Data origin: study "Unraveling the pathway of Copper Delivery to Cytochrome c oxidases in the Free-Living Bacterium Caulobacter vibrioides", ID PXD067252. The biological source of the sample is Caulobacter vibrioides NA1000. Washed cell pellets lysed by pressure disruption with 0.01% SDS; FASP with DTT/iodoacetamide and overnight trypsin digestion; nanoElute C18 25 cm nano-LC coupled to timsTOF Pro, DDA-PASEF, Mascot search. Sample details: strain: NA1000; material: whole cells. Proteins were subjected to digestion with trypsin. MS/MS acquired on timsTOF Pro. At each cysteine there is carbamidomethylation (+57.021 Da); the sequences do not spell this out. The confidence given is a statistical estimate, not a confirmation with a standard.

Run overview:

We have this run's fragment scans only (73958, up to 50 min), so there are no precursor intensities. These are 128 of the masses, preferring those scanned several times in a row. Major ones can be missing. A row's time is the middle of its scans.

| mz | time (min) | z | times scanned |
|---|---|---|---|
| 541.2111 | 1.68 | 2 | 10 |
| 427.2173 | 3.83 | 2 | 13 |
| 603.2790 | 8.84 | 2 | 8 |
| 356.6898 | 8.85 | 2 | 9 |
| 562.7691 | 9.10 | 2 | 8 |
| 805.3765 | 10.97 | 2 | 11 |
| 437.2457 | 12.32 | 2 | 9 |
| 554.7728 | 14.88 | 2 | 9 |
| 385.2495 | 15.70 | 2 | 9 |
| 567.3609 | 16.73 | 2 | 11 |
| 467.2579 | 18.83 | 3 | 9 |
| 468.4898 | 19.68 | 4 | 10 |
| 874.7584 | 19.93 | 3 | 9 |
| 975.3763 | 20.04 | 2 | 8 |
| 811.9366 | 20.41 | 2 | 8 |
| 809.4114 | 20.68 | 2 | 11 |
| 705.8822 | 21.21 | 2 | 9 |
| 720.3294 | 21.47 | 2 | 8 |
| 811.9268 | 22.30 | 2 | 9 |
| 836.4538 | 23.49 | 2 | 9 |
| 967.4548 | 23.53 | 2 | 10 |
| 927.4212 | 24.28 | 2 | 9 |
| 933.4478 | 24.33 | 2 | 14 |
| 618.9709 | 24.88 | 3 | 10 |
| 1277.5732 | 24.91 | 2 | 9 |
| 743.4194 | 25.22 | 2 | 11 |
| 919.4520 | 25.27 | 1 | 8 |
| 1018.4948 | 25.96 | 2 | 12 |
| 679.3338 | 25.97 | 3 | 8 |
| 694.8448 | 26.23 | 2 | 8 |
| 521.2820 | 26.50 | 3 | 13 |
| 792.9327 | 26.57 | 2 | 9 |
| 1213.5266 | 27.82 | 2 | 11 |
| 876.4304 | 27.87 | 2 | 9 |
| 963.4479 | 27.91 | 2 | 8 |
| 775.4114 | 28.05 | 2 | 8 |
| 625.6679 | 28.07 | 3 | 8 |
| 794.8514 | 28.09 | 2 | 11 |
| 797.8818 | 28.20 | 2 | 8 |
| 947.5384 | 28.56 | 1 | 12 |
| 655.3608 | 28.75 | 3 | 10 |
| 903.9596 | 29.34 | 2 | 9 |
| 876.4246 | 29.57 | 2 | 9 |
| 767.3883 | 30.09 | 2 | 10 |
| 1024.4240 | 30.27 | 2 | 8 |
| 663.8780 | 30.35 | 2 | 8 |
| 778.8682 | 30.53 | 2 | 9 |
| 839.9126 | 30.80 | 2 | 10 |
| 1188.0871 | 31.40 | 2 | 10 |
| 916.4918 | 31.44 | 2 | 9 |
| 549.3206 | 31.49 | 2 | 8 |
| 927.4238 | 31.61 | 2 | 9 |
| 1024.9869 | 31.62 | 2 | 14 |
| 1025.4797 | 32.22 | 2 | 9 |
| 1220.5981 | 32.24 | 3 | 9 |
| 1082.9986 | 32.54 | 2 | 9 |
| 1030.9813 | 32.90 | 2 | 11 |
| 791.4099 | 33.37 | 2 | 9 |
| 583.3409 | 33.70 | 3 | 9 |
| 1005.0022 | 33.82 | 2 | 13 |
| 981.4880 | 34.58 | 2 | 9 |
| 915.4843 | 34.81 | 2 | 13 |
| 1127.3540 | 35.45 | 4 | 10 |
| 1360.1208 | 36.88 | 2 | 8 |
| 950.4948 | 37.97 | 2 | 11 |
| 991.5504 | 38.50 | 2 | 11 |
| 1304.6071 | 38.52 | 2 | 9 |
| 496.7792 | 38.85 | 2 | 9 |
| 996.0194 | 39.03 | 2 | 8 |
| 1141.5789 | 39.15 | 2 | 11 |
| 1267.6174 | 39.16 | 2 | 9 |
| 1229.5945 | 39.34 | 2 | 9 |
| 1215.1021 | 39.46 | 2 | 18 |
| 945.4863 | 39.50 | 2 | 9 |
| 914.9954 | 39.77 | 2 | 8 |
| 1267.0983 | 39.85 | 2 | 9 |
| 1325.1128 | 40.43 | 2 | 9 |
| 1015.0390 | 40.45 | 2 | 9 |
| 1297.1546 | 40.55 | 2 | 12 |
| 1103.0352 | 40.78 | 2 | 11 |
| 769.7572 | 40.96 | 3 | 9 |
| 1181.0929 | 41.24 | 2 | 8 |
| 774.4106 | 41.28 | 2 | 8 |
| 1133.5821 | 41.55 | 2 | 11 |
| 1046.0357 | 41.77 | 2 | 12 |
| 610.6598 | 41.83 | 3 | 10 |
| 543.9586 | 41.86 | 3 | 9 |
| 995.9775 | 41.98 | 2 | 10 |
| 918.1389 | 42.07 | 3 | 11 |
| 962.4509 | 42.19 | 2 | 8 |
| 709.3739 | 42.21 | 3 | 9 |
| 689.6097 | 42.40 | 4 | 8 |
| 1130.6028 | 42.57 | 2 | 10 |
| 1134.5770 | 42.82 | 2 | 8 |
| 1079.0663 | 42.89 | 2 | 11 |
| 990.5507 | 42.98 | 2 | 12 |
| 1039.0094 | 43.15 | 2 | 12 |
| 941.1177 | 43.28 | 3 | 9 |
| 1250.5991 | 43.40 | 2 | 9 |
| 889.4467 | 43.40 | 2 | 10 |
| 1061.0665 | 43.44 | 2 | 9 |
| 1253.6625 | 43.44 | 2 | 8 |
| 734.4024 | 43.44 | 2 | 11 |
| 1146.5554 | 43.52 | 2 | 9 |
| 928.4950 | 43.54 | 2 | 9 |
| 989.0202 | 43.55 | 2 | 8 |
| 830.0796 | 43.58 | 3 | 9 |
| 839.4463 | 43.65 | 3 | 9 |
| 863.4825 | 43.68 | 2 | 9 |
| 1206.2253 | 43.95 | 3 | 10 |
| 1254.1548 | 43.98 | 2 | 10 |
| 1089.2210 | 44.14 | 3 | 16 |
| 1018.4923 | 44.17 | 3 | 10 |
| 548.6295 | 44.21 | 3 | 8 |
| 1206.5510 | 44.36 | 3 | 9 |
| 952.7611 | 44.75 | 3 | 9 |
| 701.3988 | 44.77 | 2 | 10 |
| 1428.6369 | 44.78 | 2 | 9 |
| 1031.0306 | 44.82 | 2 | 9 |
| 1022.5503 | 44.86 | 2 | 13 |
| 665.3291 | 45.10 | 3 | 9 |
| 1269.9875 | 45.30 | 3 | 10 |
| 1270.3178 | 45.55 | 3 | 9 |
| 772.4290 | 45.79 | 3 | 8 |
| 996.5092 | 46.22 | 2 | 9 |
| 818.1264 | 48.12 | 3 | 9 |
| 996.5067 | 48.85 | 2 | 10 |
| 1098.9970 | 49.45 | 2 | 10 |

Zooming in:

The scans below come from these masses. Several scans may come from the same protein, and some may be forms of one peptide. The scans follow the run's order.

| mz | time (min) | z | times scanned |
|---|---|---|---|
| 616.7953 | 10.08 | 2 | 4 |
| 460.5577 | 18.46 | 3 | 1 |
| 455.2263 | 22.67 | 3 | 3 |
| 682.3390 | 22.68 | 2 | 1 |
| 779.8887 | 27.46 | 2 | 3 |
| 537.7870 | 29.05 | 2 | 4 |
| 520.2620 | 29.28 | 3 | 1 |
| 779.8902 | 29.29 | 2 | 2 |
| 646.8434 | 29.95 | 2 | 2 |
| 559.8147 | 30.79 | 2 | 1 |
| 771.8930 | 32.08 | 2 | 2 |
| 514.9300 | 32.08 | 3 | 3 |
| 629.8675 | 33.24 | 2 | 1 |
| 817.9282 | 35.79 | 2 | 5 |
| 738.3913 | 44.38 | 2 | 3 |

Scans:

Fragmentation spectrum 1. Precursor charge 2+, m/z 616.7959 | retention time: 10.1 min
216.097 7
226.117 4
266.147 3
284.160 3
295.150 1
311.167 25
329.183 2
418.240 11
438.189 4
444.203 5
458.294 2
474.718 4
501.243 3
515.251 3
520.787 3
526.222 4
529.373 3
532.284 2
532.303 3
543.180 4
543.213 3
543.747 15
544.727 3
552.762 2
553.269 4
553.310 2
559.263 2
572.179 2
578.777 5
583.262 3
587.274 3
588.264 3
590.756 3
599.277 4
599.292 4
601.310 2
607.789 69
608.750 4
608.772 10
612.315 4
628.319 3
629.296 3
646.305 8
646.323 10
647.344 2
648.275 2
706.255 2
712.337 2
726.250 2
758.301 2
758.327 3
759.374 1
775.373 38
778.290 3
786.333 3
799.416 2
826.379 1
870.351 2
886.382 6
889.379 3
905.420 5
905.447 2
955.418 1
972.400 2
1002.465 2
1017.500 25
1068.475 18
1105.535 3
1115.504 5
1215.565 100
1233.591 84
Leading candidate: QSIEENNRDK (99%)
Protein: Type I secretion outer membrane protein RsaFa (rsaFa, A0A0H3C731)
Peak assignments: 216.097 b2, 311.167 b3-H2O, 329.183 b3, 418.240 y3, 444.203 y7-NH3++, 515.251 y4-NH3, 532.284 y4, 543.747 b9++, 552.762 y9++, 587.274 b5, 607.789 parent-H2O++, 628.319 y5-H2O, 629.296 y5-NH3, 646.323 y5, 775.373 y6, 1017.500 y8, 1068.475 b9-H2O

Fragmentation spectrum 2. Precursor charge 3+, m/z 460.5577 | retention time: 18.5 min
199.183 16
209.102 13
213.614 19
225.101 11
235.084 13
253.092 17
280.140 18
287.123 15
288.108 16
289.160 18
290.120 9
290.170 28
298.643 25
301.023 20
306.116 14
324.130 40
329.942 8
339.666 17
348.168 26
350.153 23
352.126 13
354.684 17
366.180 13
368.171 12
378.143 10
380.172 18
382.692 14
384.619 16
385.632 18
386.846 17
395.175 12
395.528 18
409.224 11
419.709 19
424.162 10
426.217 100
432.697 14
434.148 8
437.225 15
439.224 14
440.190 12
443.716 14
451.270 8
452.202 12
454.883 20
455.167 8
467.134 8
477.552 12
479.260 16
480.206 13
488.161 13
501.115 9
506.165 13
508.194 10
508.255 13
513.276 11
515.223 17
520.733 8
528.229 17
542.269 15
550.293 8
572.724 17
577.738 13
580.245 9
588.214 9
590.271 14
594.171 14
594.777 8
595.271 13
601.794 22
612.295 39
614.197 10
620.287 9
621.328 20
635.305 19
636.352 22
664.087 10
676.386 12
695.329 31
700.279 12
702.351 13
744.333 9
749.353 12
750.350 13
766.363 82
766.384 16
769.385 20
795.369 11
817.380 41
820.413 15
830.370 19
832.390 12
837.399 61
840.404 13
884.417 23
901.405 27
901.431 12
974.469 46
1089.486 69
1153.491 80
Leading candidate: IIDHAAM[+15.9949]WHGGR (99%)
Protein: 3-methylmercaptopropionyl-CoA ligase (CCNA_00970, A0A0H3C895)
Peak assignments: 199.183 a2, 213.614 y4++, 280.140 int HAA, 289.160 y3, 324.130 int DHA, 348.168 y6-CH4SO++, 380.172 y6++, 426.217 y4, 439.224 parent-CH4SO+++, 454.883 parent-NH3+++, 479.260 b4, 550.293 b5, 595.271 y5-NH3, 612.295 y5, 621.328 b6, 695.329 y6-CH4SO, 750.350 b7-H2O, 830.370 y7, 901.405 y8, 974.469 y9-CH4SO, 1089.486 y10-CH4SO, 1153.491 y10

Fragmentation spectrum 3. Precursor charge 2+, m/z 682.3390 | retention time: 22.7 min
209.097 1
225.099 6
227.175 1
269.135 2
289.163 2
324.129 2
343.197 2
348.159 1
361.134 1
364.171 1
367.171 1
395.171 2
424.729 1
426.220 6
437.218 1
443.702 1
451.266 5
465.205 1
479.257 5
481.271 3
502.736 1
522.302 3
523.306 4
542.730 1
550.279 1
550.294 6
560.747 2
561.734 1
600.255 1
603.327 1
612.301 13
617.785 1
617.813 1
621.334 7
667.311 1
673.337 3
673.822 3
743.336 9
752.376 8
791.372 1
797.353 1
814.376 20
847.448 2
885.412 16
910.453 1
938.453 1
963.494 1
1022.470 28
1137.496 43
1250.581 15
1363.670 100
Compared with scan 2, this peptide measures about 15.99 Da lighter. Shared peaks include that scan's b4, b5, b6, y3, y4 and y5. Moved by the same mass: scan 2's y7 to 814.376, y8 to 885.412, y10 to 1137.496.
Leading candidate: IIDHAAMWHGGR (99%)
Protein: 3-methylmercaptopropionyl-CoA ligase (CCNA_00970, A0A0H3C895)
Peak assignments: 227.175 b2, 289.163 y3, 324.129 int DHA, 426.220 y4, 451.266 a4, 479.257 b4, 522.302 a5, 550.294 b5, 603.327 b6-H2O, 612.301 y5, 621.334 b6, 673.337 parent-H2O++, 673.822 parent-NH3++, 743.336 y6, 752.376 b7, 797.353 y7-NH3, 814.376 y7, 885.412 y8, 910.453 a8, 938.453 b8, 1022.470 y9, 1137.496 y10, 1250.581 y11, 1363.670 parent

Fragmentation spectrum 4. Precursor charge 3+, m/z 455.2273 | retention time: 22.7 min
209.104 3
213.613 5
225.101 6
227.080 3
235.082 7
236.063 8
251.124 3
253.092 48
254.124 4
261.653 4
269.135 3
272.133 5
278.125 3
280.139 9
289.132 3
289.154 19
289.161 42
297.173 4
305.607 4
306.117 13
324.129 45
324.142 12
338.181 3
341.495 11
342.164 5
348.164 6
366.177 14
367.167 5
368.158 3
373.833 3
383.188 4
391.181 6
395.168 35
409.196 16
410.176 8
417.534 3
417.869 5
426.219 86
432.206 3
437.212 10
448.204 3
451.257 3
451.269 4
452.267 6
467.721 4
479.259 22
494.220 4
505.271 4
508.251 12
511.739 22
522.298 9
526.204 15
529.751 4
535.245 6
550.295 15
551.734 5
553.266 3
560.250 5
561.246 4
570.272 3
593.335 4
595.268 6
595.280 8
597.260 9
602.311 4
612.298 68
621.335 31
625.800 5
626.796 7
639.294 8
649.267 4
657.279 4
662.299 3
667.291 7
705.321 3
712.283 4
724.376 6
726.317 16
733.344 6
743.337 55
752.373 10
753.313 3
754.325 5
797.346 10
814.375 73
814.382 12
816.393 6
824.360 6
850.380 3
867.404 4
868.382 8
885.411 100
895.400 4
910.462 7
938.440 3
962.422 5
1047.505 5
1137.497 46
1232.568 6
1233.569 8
Same neutral mass as scan 3, at another charge and at about the same time. Shared peaks include that scan's b7, y3, y4, y5, y6, y7, y8 and y10.
Leading candidate: IIDHAAMWHGGR (99%)
Protein: 3-methylmercaptopropionyl-CoA ligase (CCNA_00970, A0A0H3C895)
Peak assignments: 209.104 int HA, 213.613 y4++, 253.092 int DH, 272.133 y3-NH3, 280.139 int HAA, 289.161 y3, 324.129 int DHA, 324.142 int WH, 341.495 y9+++, 366.177 int IDH, 395.168 int DHAA, 409.196 y4-NH3, 417.534 y11+++, 417.869 y11+++ M+1, 426.219 y4, 437.212 int IDHA, 479.259 b4, 511.739 y9++, 522.298 a5, 550.295 b5, 560.250 y10-H2O++, 593.335 a6, 595.268 y5-NH3, 595.280 b11++, 612.298 y5, 621.335 b6, 625.800 y11++, 724.376 a7, 726.317 y6-NH3, 743.337 y6, 752.373 b7, 797.346 y7-NH3, 814.375 y7, 868.382 y8-NH3, 885.411 y8, 1137.497 y10, 1232.568 y11-H2O, 1233.569 y11-H2O M+1

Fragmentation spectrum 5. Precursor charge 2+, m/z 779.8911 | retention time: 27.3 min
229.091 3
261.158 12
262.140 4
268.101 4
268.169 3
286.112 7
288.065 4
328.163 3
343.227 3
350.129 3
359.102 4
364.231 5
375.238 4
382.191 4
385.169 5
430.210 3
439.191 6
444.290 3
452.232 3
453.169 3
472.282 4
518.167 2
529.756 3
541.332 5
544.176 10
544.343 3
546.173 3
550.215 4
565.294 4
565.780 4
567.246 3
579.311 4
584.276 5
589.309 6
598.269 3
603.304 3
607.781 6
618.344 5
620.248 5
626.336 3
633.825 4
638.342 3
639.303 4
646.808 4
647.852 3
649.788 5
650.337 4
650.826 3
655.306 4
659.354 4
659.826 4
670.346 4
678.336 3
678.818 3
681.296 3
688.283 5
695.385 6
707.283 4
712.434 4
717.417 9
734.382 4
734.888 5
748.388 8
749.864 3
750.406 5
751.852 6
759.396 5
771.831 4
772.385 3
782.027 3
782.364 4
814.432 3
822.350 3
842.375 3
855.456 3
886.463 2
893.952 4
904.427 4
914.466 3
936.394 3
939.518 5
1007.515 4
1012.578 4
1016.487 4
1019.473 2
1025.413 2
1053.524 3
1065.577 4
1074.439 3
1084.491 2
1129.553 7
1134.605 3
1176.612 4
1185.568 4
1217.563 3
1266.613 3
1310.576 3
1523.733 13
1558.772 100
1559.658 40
Leading candidate: MQGLM[+15.9949]QHGALTLDK (85%) / other (15%)
Protein: 3-methylmercaptopropionyl-CoA ligase (CCNA_00970, A0A0H3C895)
Peak assignments: 262.140 y2, 430.210 b4, 565.294 y10++, 584.276 b11-NH3++, 618.344 y12-CH4SO++, 650.337 y12++, 688.283 b6-NH3, 717.417 y7, 842.375 b7, 1065.577 y10-CH4SO, 1129.553 y10, 1558.772 parent

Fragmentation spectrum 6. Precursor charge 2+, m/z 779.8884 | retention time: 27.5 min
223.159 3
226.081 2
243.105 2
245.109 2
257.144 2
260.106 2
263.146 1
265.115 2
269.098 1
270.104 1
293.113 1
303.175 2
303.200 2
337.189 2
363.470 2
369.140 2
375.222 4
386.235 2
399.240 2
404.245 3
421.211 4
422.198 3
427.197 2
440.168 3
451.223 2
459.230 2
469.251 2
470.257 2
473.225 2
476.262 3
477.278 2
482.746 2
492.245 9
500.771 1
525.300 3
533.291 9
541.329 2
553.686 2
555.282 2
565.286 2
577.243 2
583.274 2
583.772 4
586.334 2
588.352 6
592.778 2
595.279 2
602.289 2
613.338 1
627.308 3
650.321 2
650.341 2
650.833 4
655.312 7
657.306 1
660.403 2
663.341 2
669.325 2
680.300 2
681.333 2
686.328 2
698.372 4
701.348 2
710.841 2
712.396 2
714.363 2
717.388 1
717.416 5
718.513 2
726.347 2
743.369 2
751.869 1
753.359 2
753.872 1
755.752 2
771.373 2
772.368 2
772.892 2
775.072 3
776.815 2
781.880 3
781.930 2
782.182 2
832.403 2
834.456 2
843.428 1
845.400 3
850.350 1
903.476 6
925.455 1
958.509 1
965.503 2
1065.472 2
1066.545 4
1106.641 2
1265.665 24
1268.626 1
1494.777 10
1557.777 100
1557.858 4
Same precursor as scan 5 and at about the same time. Shared peaks include scan 5's y7, y10++ and y12++.
Leading candidate: MQGLM[+15.9949]QHGALTLDK (80%) / other (20%)
Protein: 3-methylmercaptopropionyl-CoA ligase (CCNA_00970, A0A0H3C895), if the peptide is right
Peak assignments: 245.109 y2-NH3, 260.106 b2, 375.222 y3, 565.286 y10++, 577.243 b5, 583.772 b11-H2O++, 592.778 b11++, 650.341 y12++, 660.403 y6, 714.363 y13++, 717.416 y7, 771.373 parent-NH3++, 965.503 y9-NH3

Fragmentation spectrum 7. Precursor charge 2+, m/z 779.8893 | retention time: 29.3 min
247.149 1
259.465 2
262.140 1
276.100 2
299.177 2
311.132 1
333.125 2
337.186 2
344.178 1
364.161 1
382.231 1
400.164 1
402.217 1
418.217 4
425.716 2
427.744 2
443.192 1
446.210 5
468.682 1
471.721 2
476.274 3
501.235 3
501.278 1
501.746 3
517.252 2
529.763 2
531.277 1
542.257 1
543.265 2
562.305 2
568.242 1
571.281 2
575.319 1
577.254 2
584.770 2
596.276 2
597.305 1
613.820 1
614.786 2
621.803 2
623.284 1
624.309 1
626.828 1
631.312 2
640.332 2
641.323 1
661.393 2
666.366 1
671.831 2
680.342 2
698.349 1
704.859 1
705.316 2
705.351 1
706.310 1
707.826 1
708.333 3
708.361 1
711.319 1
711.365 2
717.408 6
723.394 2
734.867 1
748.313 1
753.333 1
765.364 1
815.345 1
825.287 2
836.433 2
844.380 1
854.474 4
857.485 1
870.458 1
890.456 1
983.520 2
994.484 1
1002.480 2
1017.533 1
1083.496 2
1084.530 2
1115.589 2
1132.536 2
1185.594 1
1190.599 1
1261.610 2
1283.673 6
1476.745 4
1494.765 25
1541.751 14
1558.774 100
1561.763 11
Leading candidate: M[+15.9949]QGLMQHGALTLDK (90%)
Protein: 3-methylmercaptopropionyl-CoA ligase (CCNA_00970, A0A0H3C895)
Peak assignments: 262.140 y2, 276.100 b2, 333.125 b3, 427.744 y8++, 446.210 b4, 476.274 y4, 542.257 b10++, 577.254 b5, 613.820 y11++, 705.316 b6, 717.408 y7, 854.474 y8, 1083.496 b10, 1283.673 y12, 1558.774 parent

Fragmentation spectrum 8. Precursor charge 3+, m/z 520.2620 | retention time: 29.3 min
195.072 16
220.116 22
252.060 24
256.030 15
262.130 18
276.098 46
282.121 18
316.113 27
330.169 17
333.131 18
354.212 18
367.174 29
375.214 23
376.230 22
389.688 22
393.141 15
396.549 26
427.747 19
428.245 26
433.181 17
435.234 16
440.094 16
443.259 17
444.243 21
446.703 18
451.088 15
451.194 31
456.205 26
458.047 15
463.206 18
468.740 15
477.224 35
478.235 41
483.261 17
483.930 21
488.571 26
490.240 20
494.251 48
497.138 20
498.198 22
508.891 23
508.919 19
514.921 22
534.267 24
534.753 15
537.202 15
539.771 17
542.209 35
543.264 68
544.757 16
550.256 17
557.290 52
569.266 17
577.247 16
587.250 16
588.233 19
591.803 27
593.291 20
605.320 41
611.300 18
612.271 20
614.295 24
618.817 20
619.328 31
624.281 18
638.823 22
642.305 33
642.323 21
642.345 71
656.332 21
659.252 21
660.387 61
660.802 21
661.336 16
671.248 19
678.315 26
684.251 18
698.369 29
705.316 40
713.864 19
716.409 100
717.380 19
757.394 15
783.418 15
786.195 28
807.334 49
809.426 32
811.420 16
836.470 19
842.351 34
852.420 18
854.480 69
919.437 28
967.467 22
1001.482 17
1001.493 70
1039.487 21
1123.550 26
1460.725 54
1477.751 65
The same neutral mass as scan 7, in a different charge state and at about the same time. The peaks in common include scan 7's b2, b5, b6, y8 and y8++.
Leading candidate: M[+15.9949]QGLMQHGALTLDK (90%)
Protein: 3-methylmercaptopropionyl-CoA ligase (CCNA_00970, A0A0H3C895)
Peak assignments: 276.098 b2, 427.747 y8++, 483.261 y9-NH3++, 557.290 y10++, 577.247 b5, 605.320 y11-NH3++, 642.345 y12++, 660.387 y6, 705.316 b6, 836.470 y8-H2O, 842.351 b7, 854.480 y8

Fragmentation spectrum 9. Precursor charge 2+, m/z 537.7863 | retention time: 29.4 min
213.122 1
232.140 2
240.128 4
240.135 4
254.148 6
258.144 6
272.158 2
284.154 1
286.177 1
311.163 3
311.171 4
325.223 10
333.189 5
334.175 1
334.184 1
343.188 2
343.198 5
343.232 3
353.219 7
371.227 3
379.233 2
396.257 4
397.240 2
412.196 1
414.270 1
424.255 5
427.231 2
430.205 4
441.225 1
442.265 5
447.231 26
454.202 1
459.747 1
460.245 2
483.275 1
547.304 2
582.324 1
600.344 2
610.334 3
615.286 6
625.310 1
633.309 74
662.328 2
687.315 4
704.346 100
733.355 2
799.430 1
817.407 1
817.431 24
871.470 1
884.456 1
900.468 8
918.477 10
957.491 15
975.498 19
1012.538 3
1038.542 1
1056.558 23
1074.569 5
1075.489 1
Leading candidate: VGTLAWNTGR (99%)
Protein: 3-methylmercaptopropionyl-CoA ligase (CCNA_00970, A0A0H3C895)
Peak assignments: 232.140 y2, 240.135 b3-H2O, 254.148 int GTL-H2O, 258.144 b3, 272.158 int GTL, 286.177 int TLA, 333.189 y3, 343.198 int GTLA, 343.232 a4, 353.219 b4-H2O, 371.227 b4, 414.270 a5, 424.255 b5-H2O, 430.205 y4-NH3, 442.265 b5, 447.231 y4, 459.747 y8++, 610.334 b6-H2O, 633.309 y5, 687.315 y6-NH3, 704.346 y6, 817.431 y7, 918.477 y8, 957.491 y9-H2O, 975.498 y9, 1074.569 parent

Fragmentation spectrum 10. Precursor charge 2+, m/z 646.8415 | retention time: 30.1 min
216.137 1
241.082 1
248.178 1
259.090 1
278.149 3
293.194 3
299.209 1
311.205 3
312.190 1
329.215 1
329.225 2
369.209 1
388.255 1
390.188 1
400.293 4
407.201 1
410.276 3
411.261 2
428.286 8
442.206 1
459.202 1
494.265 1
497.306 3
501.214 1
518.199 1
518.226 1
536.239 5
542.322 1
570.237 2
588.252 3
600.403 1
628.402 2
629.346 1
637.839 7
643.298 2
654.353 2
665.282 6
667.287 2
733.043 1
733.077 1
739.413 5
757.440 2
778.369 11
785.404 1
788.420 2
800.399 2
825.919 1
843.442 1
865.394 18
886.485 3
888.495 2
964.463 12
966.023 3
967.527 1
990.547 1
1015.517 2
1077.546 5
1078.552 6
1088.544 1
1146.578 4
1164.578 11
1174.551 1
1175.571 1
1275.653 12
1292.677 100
Leading candidate: KSLVSLEEEMK (50%) / KSLVSIEEEMK (50%)
Protein: Type I secretion outer membrane protein RsaFa (rsaFa, A0A0H3C731)
Peak assignments, assuming the first: 216.137 b2, 278.149 y2, 311.205 b3-H2O, 312.190 b3-NH3, 329.215 b3, 400.293 a4, 407.201 y3, 410.276 b4-H2O, 411.261 b4-NH3, 428.286 b4, 497.306 b5-H2O, 501.214 int LEEE, 518.226 y4-H2O, 536.239 y4, 600.403 a6, 628.402 b6, 637.839 parent-H2O++, 665.282 y5, 757.440 b7, 778.369 y6, 865.394 y7, 886.485 b8, 964.463 y8, 1015.517 b9, 1077.546 y9, 1078.552 y9 M+1, 1146.578 b10, 1164.578 y10, 1292.677 parent

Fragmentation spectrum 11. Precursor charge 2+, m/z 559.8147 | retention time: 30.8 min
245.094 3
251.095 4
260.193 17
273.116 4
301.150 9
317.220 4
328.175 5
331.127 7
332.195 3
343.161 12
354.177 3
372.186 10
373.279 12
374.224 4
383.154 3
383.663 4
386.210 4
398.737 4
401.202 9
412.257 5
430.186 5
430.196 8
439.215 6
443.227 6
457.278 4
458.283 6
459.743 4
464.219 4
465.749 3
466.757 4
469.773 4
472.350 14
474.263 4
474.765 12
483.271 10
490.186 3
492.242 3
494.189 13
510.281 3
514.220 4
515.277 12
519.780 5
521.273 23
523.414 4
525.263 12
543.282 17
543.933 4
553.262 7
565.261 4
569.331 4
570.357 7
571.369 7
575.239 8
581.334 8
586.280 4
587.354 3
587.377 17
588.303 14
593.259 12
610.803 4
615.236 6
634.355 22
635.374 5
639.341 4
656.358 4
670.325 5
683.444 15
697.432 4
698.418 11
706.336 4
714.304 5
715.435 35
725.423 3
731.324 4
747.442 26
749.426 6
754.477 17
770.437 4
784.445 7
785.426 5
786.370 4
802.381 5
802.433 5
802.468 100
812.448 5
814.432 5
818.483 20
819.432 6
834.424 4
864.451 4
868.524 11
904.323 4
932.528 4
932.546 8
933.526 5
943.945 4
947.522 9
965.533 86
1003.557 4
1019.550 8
Leading candidate: VSNALLGM[+15.9949]GIK (99%)
Protein: 3-methylmercaptopropionyl-CoA ligase (CCNA_00970, A0A0H3C895)
Peak assignments: 260.193 y2, 301.150 b3, 317.220 y3, 354.177 b4-H2O, 372.186 b4, 374.224 y7++, 457.278 y5-CH4SO, 466.757 y9++, 510.281 y10++, 521.273 y5, 570.357 y6-CH4SO, 581.334 b6-NH3, 634.355 y6, 683.444 y7-CH4SO, 747.442 y7, 754.477 y8-CH4SO, 818.483 y8, 868.524 y9-CH4SO, 932.528 y9, 933.526 y9 M+1, 1019.550 y10

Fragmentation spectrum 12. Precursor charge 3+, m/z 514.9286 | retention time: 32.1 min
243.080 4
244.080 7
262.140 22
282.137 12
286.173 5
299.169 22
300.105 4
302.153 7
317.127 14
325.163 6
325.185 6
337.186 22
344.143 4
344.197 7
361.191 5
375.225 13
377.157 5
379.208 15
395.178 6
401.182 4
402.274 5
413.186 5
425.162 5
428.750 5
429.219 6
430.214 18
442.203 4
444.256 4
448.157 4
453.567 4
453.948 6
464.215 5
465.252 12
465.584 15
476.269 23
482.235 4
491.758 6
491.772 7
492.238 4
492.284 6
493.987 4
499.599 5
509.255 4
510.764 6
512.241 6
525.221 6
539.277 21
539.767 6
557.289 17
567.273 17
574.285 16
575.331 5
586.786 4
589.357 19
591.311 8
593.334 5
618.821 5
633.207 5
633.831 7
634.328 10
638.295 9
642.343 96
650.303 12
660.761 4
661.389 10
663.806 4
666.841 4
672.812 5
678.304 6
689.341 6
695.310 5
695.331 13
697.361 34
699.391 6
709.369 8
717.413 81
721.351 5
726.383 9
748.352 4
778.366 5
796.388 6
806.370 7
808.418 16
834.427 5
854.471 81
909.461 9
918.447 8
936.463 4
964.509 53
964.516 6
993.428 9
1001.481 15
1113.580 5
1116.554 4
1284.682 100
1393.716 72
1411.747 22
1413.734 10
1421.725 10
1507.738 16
Compared with scan 7, this peptide measures about 16.00 Da lighter. The peaks in common include scan 7's y2, y4, y7 and y8. Shifted by that mass: scan 7's b3 to 317.127, b4 to 430.214.
Leading candidate: MQGLMQHGALTLDK (99%)
Protein: 3-methylmercaptopropionyl-CoA ligase (CCNA_00970, A0A0H3C895)
Peak assignments: 243.080 b2-NH3, 262.140 y2, 286.173 y5-H2O++, 300.105 b3-NH3, 302.153 int GLM, 317.127 b3, 375.225 y3, 379.208 int HGAL, 413.186 b4-NH3, 430.214 b4, 442.203 b8++, 476.269 y4, 491.772 y9++, 509.255 parent-NH3+++, 557.289 y10++, 589.357 y5, 633.831 y12-NH3++, 634.328 y12-NH3++ M+1, 642.343 y12++, 697.361 y13-H2O++, 699.391 y7-H2O, 717.413 y7, 854.471 y8, 964.516 y9-H2O, 1113.580 y10, 1393.716 y13-H2O, 1411.747 y13

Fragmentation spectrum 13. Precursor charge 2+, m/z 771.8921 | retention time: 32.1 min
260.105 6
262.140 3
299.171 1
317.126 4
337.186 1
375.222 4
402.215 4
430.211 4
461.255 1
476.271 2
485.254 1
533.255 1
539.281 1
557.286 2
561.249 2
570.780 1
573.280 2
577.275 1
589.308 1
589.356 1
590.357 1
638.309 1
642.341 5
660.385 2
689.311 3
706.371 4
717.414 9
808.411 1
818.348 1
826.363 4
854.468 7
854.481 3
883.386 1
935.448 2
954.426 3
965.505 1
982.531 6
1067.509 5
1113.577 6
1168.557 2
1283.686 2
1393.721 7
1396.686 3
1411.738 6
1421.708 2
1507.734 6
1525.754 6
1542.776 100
Same neutral mass as scan 12, in a different charge state and at about the same time. Shared peaks include scan 12's y4, y5, y7, y8, y10, y10++, y12++ and y13.
Leading candidate: MQGLMQHGALTLDK (99%)
Protein: 3-methylmercaptopropionyl-CoA ligase (CCNA_00970, A0A0H3C895)
Peak assignments: 260.105 b2, 262.140 y2, 299.171 int QGL, 317.126 b3, 375.222 y3, 402.215 a4, 430.211 b4, 476.271 y4, 533.255 a5, 557.286 y10++, 561.249 b5, 589.356 y5, 642.341 y12++, 660.385 y6, 689.311 b6, 706.371 y13++, 717.414 y7, 826.363 b7, 854.468 y8, 883.386 b8, 954.426 b9, 965.505 y9-NH3, 982.531 y9, 1067.509 b10, 1113.577 y10, 1168.557 b11, 1283.686 y12, 1393.721 y13-H2O, 1396.686 b13, 1411.738 y13, 1542.776 parent

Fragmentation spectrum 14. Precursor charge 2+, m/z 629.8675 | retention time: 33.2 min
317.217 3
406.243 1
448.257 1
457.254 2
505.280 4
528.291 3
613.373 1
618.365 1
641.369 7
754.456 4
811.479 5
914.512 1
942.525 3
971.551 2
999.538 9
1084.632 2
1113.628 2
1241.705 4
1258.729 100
Leading candidate: RVSNALLGMGIK (99%)
Protein: 3-methylmercaptopropionyl-CoA ligase (CCNA_00970, A0A0H3C895)
Peak assignments: 317.217 y3, 406.243 b8++, 448.257 y4, 457.254 b4, 505.280 y5, 528.291 b5, 613.373 a6, 618.365 y6, 641.369 b6, 754.456 b7, 811.479 b8, 942.525 b9, 971.551 a10, 999.538 b10, 1084.632 y11-H2O, 1258.729 parent

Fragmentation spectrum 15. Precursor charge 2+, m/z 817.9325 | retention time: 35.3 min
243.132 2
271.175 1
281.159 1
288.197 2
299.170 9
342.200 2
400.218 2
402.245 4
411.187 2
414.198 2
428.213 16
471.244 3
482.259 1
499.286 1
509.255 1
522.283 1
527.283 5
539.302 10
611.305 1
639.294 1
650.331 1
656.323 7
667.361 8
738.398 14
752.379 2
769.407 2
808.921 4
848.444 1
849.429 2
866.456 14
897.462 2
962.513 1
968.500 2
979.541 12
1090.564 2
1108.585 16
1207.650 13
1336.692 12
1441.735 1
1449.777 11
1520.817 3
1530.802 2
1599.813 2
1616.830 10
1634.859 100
Leading candidate: NALEVELQAQHNLR (99%)
Peak assignments: 243.132 int LE, 271.175 a3, 281.159 b3-H2O, 299.170 b3, 342.200 int LEV, 400.218 a4, 402.245 y3, 411.187 b4-NH3, 428.213 b4, 471.244 int LEVE, 499.286 a5, 527.283 b5, 539.302 y4, 639.294 b6-NH3, 650.331 y5-NH3, 656.323 b6, 667.361 y5, 738.398 y6, 752.379 b7-NH3, 769.407 b7, 808.921 parent-H2O++, 849.429 y7-NH3, 866.456 y7, 897.462 b8, 962.513 y8-NH3, 968.500 b9, 979.541 y8, 1090.564 y9-H2O, 1108.585 y9, 1207.650 y10, 1336.692 y11, 1449.777 y12, 1520.817 y13, 1634.859 parent

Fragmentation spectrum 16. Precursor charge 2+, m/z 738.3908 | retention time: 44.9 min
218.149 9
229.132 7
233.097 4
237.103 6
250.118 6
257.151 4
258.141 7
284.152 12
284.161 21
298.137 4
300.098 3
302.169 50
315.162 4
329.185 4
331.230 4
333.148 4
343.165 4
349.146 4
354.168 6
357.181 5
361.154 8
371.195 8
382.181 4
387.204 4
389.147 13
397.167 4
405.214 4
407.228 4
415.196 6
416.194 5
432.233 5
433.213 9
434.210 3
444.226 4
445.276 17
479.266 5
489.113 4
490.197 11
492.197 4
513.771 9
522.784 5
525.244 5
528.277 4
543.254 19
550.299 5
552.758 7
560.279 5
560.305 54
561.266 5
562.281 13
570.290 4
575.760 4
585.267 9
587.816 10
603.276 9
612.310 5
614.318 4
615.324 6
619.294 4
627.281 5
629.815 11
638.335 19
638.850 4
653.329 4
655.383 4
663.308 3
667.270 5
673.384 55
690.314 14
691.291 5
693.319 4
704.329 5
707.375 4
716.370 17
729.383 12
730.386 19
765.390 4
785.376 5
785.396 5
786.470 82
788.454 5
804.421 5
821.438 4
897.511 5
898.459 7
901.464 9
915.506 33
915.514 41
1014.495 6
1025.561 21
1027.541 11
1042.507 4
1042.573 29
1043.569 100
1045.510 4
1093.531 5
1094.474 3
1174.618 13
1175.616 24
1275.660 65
Leading candidate: no confident match

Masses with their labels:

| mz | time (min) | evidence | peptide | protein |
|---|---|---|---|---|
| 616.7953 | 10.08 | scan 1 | QSIEENNRDK | rsaFa |
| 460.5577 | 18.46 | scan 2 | IIDHAAM[+15.9949]WHGGR | 3-methylmercaptopropionyl-CoA ligase (A0A0H3C895) |
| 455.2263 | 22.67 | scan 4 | IIDHAAMWHGGR | 3-methylmercaptopropionyl-CoA ligase (A0A0H3C895) |
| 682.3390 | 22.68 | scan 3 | IIDHAAMWHGGR | 3-methylmercaptopropionyl-CoA ligase (A0A0H3C895) |
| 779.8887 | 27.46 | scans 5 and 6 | MQGLM[+15.9949]QHGALTLDK | 3-methylmercaptopropionyl-CoA ligase (A0A0H3C895) |
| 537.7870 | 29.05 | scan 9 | VGTLAWNTGR | 3-methylmercaptopropionyl-CoA ligase (A0A0H3C895) |
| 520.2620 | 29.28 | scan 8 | M[+15.9949]QGLMQHGALTLDK | 3-methylmercaptopropionyl-CoA ligase (A0A0H3C895) |
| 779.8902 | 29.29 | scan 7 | M[+15.9949]QGLMQHGALTLDK | 3-methylmercaptopropionyl-CoA ligase (A0A0H3C895) |
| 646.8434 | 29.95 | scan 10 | KSLVSLEEEMK (I or L uncertain) | rsaFa |
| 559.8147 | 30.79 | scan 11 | VSNALLGM[+15.9949]GIK | 3-methylmercaptopropionyl-CoA ligase (A0A0H3C895) |
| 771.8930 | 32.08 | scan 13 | MQGLMQHGALTLDK | 3-methylmercaptopropionyl-CoA ligase (A0A0H3C895) |
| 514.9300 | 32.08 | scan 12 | MQGLMQHGALTLDK | 3-methylmercaptopropionyl-CoA ligase (A0A0H3C895) |
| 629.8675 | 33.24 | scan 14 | RVSNALLGMGIK | 3-methylmercaptopropionyl-CoA ligase (A0A0H3C895) |
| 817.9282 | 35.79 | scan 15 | NALEVELQAQHNLR | - |
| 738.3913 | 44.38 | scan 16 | unknown | - |

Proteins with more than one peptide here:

- Scans 1 and 10: 2 peptides of Type I secretion outer membrane protein RsaFa (rsaFa, A0A0H3C731). These scans cover residues 327-336 and 362-372 of its 527 residues.
- Scans 2, 3, 4, 5, 7, 8, 9, 11, 12, 13 and 14: 5 peptides of 3-methylmercaptopropionyl-CoA ligase (CCNA_00970, A0A0H3C895). These scans cover residues 1-26, 51-62 and 67-76 of its 1006 residues. Scan 6 may belong here too.